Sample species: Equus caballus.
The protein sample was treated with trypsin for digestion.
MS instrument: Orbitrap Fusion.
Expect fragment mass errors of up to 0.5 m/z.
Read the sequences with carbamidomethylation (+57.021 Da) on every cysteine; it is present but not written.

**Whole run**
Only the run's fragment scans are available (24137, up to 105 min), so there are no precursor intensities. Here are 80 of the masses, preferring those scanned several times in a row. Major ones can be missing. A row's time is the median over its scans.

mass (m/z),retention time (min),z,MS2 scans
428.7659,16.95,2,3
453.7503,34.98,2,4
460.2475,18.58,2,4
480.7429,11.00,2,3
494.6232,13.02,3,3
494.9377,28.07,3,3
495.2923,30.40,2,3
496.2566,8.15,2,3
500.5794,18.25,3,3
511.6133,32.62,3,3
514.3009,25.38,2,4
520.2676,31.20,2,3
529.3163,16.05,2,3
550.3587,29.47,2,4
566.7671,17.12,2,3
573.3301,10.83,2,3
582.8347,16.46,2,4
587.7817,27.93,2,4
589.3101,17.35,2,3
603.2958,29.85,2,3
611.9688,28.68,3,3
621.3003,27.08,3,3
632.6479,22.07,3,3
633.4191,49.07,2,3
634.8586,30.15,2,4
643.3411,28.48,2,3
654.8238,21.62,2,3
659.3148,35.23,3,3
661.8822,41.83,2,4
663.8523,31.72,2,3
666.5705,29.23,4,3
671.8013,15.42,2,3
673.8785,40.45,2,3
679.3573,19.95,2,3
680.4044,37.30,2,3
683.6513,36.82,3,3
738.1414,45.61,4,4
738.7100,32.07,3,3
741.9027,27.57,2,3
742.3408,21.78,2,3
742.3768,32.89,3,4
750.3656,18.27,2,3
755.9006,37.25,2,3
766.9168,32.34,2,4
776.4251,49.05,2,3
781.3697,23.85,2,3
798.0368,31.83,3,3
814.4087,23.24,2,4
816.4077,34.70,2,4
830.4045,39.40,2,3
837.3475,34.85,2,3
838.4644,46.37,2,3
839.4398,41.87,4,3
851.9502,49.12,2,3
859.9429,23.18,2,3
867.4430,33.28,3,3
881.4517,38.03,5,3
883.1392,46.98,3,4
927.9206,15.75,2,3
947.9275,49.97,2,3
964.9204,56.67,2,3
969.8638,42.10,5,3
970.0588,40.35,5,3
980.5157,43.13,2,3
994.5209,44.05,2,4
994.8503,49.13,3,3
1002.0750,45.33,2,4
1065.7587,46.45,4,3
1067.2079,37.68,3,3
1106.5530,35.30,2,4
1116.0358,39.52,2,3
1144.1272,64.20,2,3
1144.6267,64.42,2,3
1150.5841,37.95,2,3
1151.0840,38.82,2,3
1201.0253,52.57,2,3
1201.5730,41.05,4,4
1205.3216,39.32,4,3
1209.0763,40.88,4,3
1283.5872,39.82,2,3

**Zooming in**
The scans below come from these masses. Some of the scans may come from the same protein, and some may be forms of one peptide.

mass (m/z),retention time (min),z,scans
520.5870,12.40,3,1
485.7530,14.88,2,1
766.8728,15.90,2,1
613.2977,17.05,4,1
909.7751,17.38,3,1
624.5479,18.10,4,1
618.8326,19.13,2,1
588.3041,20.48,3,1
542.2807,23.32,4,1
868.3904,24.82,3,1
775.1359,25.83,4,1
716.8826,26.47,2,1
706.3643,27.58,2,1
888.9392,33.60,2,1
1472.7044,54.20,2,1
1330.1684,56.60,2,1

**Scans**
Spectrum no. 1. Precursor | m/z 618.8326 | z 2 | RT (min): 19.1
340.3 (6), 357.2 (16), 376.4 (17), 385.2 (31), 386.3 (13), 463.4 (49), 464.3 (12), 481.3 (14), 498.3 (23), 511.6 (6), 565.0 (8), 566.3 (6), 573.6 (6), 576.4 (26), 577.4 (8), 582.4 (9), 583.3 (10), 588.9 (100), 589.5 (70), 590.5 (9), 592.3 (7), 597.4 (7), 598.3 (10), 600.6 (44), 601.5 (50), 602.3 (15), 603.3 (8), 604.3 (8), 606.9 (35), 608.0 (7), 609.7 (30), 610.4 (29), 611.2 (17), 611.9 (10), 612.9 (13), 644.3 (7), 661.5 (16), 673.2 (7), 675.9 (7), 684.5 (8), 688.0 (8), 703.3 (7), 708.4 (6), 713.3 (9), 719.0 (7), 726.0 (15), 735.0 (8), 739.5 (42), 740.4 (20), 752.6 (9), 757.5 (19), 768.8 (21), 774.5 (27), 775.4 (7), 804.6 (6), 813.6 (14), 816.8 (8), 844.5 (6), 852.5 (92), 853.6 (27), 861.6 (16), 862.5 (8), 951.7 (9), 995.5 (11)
Assigned peaks: a4 at 357.2, y3 at 376.4, b4 at 385.2, y4 at 463.4, y4 13C at 464.3, b5-NH3 at 481.3, b5 at 498.3, y5 at 576.4, y5 13C at 577.4, p-H2O^2 at 609.7, b6-NH3 at 644.3, b6 at 661.5, y6 at 739.5, y6 13C at 740.4, b7-NH3 at 757.5, b7 at 774.5, b7 13C at 775.4, b8-NH3 at 844.5, y7 at 852.5, y7 13C at 853.6, b8 at 861.6, b8 13C at 862.5, y8 at 951.7
Call: GNNVLYISTQK
Reliability: 0.99
Also possible: -
Protein: U6 snRNA-associated Sm-like protein LSm6 (REELD1, A0A9L0SHV9)

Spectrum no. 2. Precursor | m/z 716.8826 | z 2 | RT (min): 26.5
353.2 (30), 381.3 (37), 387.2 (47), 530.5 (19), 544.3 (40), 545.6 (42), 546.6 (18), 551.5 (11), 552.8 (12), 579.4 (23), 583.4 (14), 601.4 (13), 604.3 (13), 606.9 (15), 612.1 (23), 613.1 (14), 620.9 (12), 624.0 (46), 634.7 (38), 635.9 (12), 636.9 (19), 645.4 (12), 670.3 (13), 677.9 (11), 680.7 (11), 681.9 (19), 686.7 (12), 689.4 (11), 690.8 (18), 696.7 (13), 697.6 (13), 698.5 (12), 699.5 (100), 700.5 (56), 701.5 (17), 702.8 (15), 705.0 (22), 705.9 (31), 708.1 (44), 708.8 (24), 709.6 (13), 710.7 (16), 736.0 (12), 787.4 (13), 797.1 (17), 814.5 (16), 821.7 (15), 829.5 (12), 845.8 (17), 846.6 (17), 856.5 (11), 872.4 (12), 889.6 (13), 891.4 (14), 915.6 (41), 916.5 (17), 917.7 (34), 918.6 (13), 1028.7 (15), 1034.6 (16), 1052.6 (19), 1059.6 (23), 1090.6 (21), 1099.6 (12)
Assigned peaks: y3 at 381.3, b4-H2O at 387.2, y4 at 544.3, b6-H2O at 601.4, y11^2 at 624.0, p-H2O^2 at 708.1, y7 at 814.5, b9 at 889.6, y8 at 915.6, y8 13C at 916.5, y9 at 1028.7, b10-H2O at 1034.6, b10 at 1052.6, y10 at 1099.6
Call: SVFALTNGVYPHK
Reliability: 0.99
Also possible: -
Protein: 60S ribosomal protein L6 (A0A9L0TLM5)

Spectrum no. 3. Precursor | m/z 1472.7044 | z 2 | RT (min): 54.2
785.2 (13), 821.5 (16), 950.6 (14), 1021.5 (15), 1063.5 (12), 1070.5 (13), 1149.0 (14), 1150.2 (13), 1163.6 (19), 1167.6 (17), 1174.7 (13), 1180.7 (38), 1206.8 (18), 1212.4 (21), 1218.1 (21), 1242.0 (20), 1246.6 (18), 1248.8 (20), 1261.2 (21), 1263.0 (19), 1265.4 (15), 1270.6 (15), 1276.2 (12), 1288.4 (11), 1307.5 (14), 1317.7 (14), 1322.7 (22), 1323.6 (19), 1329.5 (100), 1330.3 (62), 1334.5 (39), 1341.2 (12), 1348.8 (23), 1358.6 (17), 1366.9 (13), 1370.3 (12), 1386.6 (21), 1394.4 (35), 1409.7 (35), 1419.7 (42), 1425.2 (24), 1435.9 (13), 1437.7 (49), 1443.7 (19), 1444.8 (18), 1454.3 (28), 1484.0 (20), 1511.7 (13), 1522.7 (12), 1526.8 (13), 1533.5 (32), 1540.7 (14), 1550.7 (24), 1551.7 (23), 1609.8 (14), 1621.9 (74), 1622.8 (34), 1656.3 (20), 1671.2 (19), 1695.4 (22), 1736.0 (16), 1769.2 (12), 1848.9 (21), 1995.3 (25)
Assigned peaks: y7 at 821.5, y8 at 950.6, y10-NH3 at 1163.6, y10 at 1180.7, b13 or y24^2 at 1394.4, y12-H2O at 1419.7, y12 at 1437.7, y13 at 1550.7, y13 13C at 1551.7, y14 at 1621.9, y14 13C at 1622.8, y16 at 1848.9
Call: GVLACLDGYM(ox)NIALEQTEEYVNGQLK
Reliability: 0.90
Also possible: -
Protein: U6 snRNA-associated Sm-like protein LSm6 (REELD1, A0A9L0SHV9)

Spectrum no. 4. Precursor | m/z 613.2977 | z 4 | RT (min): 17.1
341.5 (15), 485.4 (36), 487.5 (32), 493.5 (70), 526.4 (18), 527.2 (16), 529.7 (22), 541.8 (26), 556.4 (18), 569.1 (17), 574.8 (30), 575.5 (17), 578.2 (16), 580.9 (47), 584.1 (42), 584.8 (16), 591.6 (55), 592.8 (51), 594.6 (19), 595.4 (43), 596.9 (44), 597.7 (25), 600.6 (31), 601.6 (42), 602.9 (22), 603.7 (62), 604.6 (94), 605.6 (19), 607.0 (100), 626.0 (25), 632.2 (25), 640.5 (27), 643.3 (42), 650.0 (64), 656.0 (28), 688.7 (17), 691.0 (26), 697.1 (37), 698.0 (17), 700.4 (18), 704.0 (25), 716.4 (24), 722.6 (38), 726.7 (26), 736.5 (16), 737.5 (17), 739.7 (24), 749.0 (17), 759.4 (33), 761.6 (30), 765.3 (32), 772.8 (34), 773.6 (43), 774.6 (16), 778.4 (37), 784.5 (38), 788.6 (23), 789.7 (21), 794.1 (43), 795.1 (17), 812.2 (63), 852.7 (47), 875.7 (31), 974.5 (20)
Assigned peaks: y5 at 485.4, y6 at 556.4, y12^2 at 584.8, y7 at 643.3, y8 at 700.4, y21^3 at 765.3, b14^2 at 794.1, b15^2 at 875.7
Call: VGEVCHITCKPAYAYGSAGSPPK picked at isotope +1
Reliability: 0.99
Also possible: -
Protein: peptidylprolyl isomerase (FKBP4, A0A3Q2HX27)

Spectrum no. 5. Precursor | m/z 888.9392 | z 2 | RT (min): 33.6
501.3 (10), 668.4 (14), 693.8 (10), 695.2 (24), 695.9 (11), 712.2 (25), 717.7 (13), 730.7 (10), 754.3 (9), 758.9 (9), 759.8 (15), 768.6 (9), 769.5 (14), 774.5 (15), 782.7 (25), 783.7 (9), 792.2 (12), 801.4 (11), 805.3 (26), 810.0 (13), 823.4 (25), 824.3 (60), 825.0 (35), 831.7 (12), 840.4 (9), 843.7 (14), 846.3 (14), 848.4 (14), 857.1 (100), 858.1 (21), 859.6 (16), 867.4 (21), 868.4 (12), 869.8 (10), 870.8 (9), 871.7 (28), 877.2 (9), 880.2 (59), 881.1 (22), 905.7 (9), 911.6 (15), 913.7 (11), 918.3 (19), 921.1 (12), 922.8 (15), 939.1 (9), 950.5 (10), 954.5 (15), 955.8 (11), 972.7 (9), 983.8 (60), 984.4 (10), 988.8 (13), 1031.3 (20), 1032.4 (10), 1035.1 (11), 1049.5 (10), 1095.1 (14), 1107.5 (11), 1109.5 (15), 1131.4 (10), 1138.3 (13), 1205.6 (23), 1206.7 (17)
Assigned peaks: y6 at 668.4, y7 at 805.3, p-H2O^2 at 880.2, y8 at 918.3, b9-H2O at 954.5, y9 at 1031.3, y9 13C at 1032.4, b10 at 1109.5, y11 at 1205.6, y11 13C at 1206.7
Call: DIDEVSSLLHTSVM(ox)SK
Reliability: 0.99
Also possible: -
Protein: T-complex protein 1 subunit theta (CCT8, A0A9L0T8Z9)

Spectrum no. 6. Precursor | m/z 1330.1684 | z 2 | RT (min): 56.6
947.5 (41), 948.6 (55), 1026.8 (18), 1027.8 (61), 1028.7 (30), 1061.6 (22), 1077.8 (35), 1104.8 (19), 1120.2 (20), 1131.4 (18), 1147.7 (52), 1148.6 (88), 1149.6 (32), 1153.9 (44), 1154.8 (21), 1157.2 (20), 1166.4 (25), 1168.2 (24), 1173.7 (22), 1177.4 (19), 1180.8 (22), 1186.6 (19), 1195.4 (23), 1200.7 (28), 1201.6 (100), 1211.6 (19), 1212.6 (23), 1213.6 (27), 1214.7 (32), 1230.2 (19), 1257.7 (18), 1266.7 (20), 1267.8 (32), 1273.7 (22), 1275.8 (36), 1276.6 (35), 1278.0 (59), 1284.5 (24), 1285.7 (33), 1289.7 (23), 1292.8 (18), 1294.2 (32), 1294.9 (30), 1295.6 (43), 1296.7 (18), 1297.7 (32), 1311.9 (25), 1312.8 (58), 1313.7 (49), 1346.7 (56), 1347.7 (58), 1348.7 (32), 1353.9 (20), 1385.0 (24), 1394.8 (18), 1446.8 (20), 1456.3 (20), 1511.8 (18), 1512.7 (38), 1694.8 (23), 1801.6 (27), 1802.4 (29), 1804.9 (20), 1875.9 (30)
Assigned peaks: y8 at 947.5, y10 at 1147.7, a11 at 1186.6, b11 at 1214.7, y11-H2O at 1257.7, y11 at 1275.8, y11 13C at 1276.6, y23^2 at 1294.9, y12 at 1346.7, y12 13C at 1347.7, b14 at 1512.7, b16-H2O at 1694.8, y16 at 1804.9, y17 at 1875.9
Call: AFAFVTFADDQ(deam)VAQSLCGEDLIIK
Reliability: 0.35
Also possible: AFAFVTFADDQVAQSLCGEDLIIK picked at isotope +1 (0.35); AFAFVTFADDQVAQ(deam)SLCGEDLIIK (0.15)
Protein: TAR DNA-binding protein 43 (TARDBP, F6WAU6)

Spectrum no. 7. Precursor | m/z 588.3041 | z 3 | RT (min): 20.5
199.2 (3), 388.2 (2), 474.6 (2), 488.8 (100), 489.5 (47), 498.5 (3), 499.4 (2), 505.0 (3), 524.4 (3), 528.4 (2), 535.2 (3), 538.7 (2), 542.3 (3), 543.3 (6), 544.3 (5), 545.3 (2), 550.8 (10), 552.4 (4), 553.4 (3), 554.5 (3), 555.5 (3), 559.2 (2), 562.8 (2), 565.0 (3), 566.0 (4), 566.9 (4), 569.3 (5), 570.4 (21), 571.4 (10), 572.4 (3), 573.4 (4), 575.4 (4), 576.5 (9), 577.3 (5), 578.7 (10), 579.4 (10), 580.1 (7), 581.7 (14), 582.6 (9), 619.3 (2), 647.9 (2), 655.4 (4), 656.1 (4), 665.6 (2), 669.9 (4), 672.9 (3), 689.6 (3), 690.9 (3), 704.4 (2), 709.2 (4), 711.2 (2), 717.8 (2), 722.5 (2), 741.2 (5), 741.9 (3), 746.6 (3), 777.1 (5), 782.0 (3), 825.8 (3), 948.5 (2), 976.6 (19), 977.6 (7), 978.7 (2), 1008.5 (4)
Assigned peaks: y15-H2O^3 at 488.8, y5 at 543.3, y17^3 at 550.8, y11^2 at 555.5, y13^2 at 655.4, y14^2 at 690.9, y16^2 at 777.1, b11 at 1008.5
Call: LPATAAEPDAAVLSN(deam)GKH
Reliability: 0.75
Also possible: -
Protein: Hydroxymethylglutaryl-CoA synthase (HMGCS1, A0A9L0R3B1), if the peptide is right

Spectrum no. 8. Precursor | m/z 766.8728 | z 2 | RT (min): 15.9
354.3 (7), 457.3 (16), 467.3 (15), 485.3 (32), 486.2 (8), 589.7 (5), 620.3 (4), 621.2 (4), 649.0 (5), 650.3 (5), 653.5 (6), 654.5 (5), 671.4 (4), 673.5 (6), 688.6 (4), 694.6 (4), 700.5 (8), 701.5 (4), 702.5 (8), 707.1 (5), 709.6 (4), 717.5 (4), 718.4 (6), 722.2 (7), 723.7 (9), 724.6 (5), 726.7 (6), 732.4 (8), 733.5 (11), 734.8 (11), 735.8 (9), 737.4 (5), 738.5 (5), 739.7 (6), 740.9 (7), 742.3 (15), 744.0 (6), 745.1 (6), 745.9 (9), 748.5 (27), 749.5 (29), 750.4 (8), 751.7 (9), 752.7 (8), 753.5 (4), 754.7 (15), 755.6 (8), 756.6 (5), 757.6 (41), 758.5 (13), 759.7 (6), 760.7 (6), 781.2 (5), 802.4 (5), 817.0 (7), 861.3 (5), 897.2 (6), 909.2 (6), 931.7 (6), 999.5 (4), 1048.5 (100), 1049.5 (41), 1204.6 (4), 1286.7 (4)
Assigned peaks: a6 at 457.3, b6-H2O at 467.3, b6 at 485.3, b6 13C at 486.2, b8 at 653.5, y7-NH3 at 748.5, p-H2O^2 at 757.6, b11 at 999.5, y10 at 1048.5, y10 13C at 1049.5, y12 at 1204.6
Call: AGLSGVPADACSTAQK
Reliability: 0.90
Also possible: -
Protein: N-acylneuraminate cytidylyltransferase (A0A3Q2LQ12)

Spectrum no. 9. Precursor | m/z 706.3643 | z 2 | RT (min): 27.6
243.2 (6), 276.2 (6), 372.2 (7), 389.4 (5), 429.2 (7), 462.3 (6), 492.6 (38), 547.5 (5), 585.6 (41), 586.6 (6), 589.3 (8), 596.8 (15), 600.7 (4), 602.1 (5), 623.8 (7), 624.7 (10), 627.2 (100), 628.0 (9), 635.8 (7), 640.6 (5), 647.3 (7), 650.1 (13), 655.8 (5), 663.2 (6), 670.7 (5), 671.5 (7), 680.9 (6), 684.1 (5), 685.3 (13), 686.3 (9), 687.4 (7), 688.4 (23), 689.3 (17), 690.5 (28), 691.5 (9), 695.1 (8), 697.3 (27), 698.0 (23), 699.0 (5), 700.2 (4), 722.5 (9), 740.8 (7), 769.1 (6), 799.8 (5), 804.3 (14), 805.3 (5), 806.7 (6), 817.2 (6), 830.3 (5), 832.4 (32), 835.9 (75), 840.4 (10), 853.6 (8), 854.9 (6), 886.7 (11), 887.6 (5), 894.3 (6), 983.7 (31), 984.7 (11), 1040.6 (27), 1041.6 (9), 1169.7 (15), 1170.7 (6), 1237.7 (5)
Assigned peaks: no ion series assigned
Call: no reliable match

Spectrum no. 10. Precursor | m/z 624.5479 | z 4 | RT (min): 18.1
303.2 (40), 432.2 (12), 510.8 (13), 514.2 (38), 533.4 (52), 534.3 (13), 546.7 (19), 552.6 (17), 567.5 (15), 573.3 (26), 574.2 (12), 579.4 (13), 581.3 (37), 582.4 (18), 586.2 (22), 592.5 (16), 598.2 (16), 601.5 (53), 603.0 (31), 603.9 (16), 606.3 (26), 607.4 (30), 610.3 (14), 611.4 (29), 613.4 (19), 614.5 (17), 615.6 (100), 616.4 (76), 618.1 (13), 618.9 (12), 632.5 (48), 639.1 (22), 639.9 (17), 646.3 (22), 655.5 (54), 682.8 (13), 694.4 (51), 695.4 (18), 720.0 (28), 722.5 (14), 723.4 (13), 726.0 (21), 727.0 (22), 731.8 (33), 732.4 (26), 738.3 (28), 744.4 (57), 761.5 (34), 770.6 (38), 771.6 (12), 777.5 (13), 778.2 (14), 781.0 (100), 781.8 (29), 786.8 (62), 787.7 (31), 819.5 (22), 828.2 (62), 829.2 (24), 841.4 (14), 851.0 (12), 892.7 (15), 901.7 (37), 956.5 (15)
Assigned peaks: y2 at 303.2, y3 at 432.2, y12^3 at 514.2, y4 at 533.4, y4 13C at 534.3, b5 at 581.3, b5 13C at 582.4, y14^3 at 601.5, y5 at 632.5, y10^2 at 655.5, b6 at 694.4, b6 13C at 695.4, y11^2 at 720.0, b12^2 at 722.5, b18^3 at 731.8, y6 at 761.5, y12^2 at 770.6, b13-H2O^2 at 777.5, b13^2 or y19^3 at 786.8, y13^2 at 828.2, b7 at 841.4, y14^2 at 901.7, b8 at 956.5
Call: HQEGEIFDTEKEKYEVTEQR
Reliability: 0.99
Also possible: -
Protein: 60S ribosomal protein L6 (A0A9L0TLM5)

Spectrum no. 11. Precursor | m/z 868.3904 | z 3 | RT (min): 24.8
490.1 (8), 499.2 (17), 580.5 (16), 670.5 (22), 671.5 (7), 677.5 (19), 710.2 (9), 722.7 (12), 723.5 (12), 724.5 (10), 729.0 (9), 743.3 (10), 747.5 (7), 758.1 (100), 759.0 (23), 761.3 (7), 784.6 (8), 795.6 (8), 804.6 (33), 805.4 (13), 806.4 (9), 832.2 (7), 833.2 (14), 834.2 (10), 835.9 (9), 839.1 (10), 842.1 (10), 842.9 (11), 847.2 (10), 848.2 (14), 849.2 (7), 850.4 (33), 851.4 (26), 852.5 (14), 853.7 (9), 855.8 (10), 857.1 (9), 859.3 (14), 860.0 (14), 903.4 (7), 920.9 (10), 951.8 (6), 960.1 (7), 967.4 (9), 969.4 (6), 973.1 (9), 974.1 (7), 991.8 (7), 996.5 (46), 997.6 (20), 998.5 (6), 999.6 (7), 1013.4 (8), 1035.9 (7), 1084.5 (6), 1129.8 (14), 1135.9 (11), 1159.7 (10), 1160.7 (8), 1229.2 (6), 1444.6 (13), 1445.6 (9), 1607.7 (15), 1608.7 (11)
Assigned peaks: y10^2 at 580.5, y6 at 670.5, y6 13C at 671.5, y12^2 at 710.2, b12^2 at 722.7, b13-H2O^2 at 795.6, b13^2 at 804.6, b15^2 at 903.4, b16^2 at 967.4, y9 at 996.5, y9 13C at 997.6, b9 at 1084.5, b19^2 at 1129.8, y10 at 1159.7, y10 13C at 1160.7, b21^2 at 1229.2, b12 at 1444.6, b12 13C at 1445.6, b13 at 1607.7, b13 13C at 1608.7
Call: VFCNM(ox)ETGETCVYPTQPQVAQK
Reliability: 0.90
Also possible: -
Protein: Collagen type I alpha 1 chain (COL1A1, A0A9L0RB71)

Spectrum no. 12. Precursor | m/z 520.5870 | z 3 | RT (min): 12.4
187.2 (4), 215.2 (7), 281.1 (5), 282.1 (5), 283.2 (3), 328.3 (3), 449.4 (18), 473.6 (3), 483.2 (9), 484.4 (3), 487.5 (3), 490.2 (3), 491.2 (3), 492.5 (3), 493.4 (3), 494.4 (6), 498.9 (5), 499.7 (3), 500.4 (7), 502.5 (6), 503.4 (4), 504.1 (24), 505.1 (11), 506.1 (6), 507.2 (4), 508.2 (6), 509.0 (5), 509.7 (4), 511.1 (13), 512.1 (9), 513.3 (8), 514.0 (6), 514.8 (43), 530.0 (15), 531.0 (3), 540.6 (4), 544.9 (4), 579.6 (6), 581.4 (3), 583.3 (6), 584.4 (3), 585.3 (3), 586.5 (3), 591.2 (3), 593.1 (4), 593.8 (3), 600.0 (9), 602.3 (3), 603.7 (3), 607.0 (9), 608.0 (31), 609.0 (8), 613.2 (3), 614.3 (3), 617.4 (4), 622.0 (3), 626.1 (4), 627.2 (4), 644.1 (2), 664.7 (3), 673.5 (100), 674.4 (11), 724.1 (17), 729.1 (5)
Assigned peaks: no ion series assigned
Call: not identified

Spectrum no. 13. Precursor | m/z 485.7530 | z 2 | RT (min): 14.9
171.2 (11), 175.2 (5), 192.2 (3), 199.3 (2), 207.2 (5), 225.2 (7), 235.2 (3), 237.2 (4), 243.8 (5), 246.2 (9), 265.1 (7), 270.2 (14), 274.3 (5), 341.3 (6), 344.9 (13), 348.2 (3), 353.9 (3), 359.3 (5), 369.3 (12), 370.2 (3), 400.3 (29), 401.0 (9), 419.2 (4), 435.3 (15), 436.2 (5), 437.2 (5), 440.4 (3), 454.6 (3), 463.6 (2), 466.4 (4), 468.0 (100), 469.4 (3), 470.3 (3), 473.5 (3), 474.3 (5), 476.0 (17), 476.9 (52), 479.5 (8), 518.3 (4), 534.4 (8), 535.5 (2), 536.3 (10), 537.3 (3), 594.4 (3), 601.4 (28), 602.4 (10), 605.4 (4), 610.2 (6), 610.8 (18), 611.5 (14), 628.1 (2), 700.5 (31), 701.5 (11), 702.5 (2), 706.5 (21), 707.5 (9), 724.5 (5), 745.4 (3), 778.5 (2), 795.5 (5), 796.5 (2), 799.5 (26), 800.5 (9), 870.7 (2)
Assigned peaks: y1 at 175.2, a2 at 237.2, b2 at 265.1, y6-H2O^2 at 344.9, b3-H2O at 348.2, b4-H2O at 419.2, y3 at 435.3, y3 13C at 436.2, p-H2O^2 at 476.9, b5-H2O at 518.3, y4 at 534.4, y4 13C at 535.5, b5 at 536.3, b5 13C at 537.3, y5 at 605.4, y6 at 706.5, y6 13C at 707.5, b7-H2O at 778.5
Call: YTTAVPYR
Reliability: 0.98
Also possible: -
Protein: 7-dehydrocholesterol reductase (DHCR7, F6TQP5)

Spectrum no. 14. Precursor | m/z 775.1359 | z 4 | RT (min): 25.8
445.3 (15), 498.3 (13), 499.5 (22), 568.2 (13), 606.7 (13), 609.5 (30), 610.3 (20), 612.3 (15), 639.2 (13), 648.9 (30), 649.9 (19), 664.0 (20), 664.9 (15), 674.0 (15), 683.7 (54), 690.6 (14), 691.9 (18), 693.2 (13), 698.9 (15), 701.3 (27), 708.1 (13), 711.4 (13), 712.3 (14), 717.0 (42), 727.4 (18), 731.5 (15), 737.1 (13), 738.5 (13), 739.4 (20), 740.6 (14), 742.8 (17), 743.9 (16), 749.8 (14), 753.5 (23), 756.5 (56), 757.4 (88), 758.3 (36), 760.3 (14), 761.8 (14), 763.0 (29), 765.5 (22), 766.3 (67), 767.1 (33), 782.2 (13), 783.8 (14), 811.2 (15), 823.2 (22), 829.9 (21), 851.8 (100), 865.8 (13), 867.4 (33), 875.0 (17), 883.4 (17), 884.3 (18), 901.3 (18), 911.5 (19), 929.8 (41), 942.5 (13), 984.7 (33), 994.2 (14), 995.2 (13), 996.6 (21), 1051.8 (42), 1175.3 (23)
Assigned peaks: y6 at 612.3, b13^2 at 698.9, y14^2 or b21^3 at 717.0, b14^2 at 727.4, y15^2 at 766.3, b7 at 782.2, b15^2 or b23^3 at 783.8, y16^2 at 823.2, y17^2 at 851.8, b25^3 at 867.4, b8 at 883.4, y18^2 at 901.3, y19^2 at 929.8, b29^3 at 984.7, y20^2 at 994.2, b9 at 996.6, y21^2 at 1051.8, b23^2 at 1175.3
Call: RPSPNDDTLDEGVGLVHSSTAAEHIPSPAK
Reliability: 0.99
Also possible: -
Protein: Hydroxymethylglutaryl-CoA synthase (HMGCS1, A0A9L0R3B1)

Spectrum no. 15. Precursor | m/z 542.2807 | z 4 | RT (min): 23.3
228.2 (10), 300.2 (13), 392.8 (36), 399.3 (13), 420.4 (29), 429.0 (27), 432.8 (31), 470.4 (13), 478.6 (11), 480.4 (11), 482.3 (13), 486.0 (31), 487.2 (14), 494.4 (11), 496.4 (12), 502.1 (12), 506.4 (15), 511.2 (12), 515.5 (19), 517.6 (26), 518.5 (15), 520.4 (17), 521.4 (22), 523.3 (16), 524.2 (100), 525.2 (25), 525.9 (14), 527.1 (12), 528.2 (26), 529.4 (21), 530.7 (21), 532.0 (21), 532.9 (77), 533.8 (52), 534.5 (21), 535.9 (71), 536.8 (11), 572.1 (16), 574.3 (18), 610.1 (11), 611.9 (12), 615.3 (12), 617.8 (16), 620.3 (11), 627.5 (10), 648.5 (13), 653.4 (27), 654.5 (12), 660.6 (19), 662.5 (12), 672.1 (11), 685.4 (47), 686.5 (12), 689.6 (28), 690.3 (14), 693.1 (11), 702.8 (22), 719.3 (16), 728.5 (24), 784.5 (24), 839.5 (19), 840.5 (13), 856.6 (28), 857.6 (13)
Assigned peaks: no ion series assigned
Call: no reliable match

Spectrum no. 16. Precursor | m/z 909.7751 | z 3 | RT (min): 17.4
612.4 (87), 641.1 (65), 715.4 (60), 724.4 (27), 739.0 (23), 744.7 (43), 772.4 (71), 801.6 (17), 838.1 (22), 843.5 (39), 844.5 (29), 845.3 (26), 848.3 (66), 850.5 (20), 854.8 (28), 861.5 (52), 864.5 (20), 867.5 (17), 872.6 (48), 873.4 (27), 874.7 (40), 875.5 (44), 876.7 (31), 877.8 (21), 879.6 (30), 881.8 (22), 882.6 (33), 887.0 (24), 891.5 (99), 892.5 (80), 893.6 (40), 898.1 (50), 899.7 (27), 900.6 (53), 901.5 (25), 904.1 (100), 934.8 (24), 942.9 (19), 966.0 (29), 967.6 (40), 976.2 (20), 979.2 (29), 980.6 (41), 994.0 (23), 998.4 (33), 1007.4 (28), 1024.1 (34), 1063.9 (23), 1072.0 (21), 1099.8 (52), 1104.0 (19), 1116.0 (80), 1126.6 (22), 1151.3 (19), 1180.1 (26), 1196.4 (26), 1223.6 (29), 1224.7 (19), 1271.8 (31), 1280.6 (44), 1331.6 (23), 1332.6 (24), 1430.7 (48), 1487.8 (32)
Assigned peaks: y13^2 at 612.4, y14^2 at 641.1, y7 at 715.4, b16^2 at 724.4, y16^2 at 739.0, y8 at 772.4, b18^2 at 801.6, y9 at 843.5, y28^3 at 848.3, y19^2 at 872.6, p-H2O^3 at 904.1, b21^2 at 942.9, b23^2 at 1007.4, y23^2 at 1072.0, y24^2 at 1116.0, y12 at 1126.6, y25^2 at 1151.3, y13 at 1223.6, y13 13C at 1224.7, y28^2 at 1271.8, y14 at 1280.6
Call: QGPSGASGERGPP(ox)GPVGPP(ox)GLAGPP(ox)GESGR
Reliability: 0.65
Also possible: -
Protein: Collagen type I alpha 1 chain (COL1A1, A0A9L0RB71), if the peptide is right

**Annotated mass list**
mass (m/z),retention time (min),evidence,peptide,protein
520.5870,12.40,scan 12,unknown,-
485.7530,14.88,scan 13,YTTAVPYR,DHCR7
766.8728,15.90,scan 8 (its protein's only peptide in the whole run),AGLSGVPADACSTAQK,N-acylneuraminate cytidylyltransferase (A0A3Q2LQ12) (rests on one peptide)
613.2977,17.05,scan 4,VGEVCHITCKPAYAYGSAGSPPK picked at isotope +1,FKBP4
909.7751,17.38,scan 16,QGPSGASGERGPP(ox)GPVGPP(ox)GLAGPP(ox)GESGR (uncertain),"COL1A1, if the peptide is right"
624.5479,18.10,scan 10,HQEGEIFDTEKEKYEVTEQR,60S ribosomal protein L6 (A0A9L0TLM5)
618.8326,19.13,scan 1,GNNVLYISTQK,REELD1
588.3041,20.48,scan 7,LPATAAEPDAAVLSN(deam)GKH (uncertain),"HMGCS1, if the peptide is right"
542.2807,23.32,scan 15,unknown,-
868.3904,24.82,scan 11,VFCNM(ox)ETGETCVYPTQPQVAQK,COL1A1
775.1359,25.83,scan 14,RPSPNDDTLDEGVGLVHSSTAAEHIPSPAK,HMGCS1
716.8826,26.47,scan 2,SVFALTNGVYPHK,60S ribosomal protein L6 (A0A9L0TLM5)
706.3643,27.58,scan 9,unknown,-
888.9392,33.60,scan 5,DIDEVSSLLHTSVM(ox)SK,CCT8
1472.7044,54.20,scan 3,GVLACLDGYM(ox)NIALEQTEEYVNGQLK,REELD1
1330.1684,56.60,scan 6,AFAFVTFADDQ(deam)VAQSLCGEDLIIK (uncertain),TARDBP

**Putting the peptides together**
- Scans 1 and 3: 2 peptides of U6 snRNA-associated Sm-like protein LSm6 (REELD1, A0A9L0SHV9). These scans cover residues 154-179 and 189-199 of its 202 residues.
- Scans 2 and 10: 2 peptides of 60S ribosomal protein L6 (A0A9L0TLM5). These scans cover residues 258-277 and 304-316 of its 319 residues.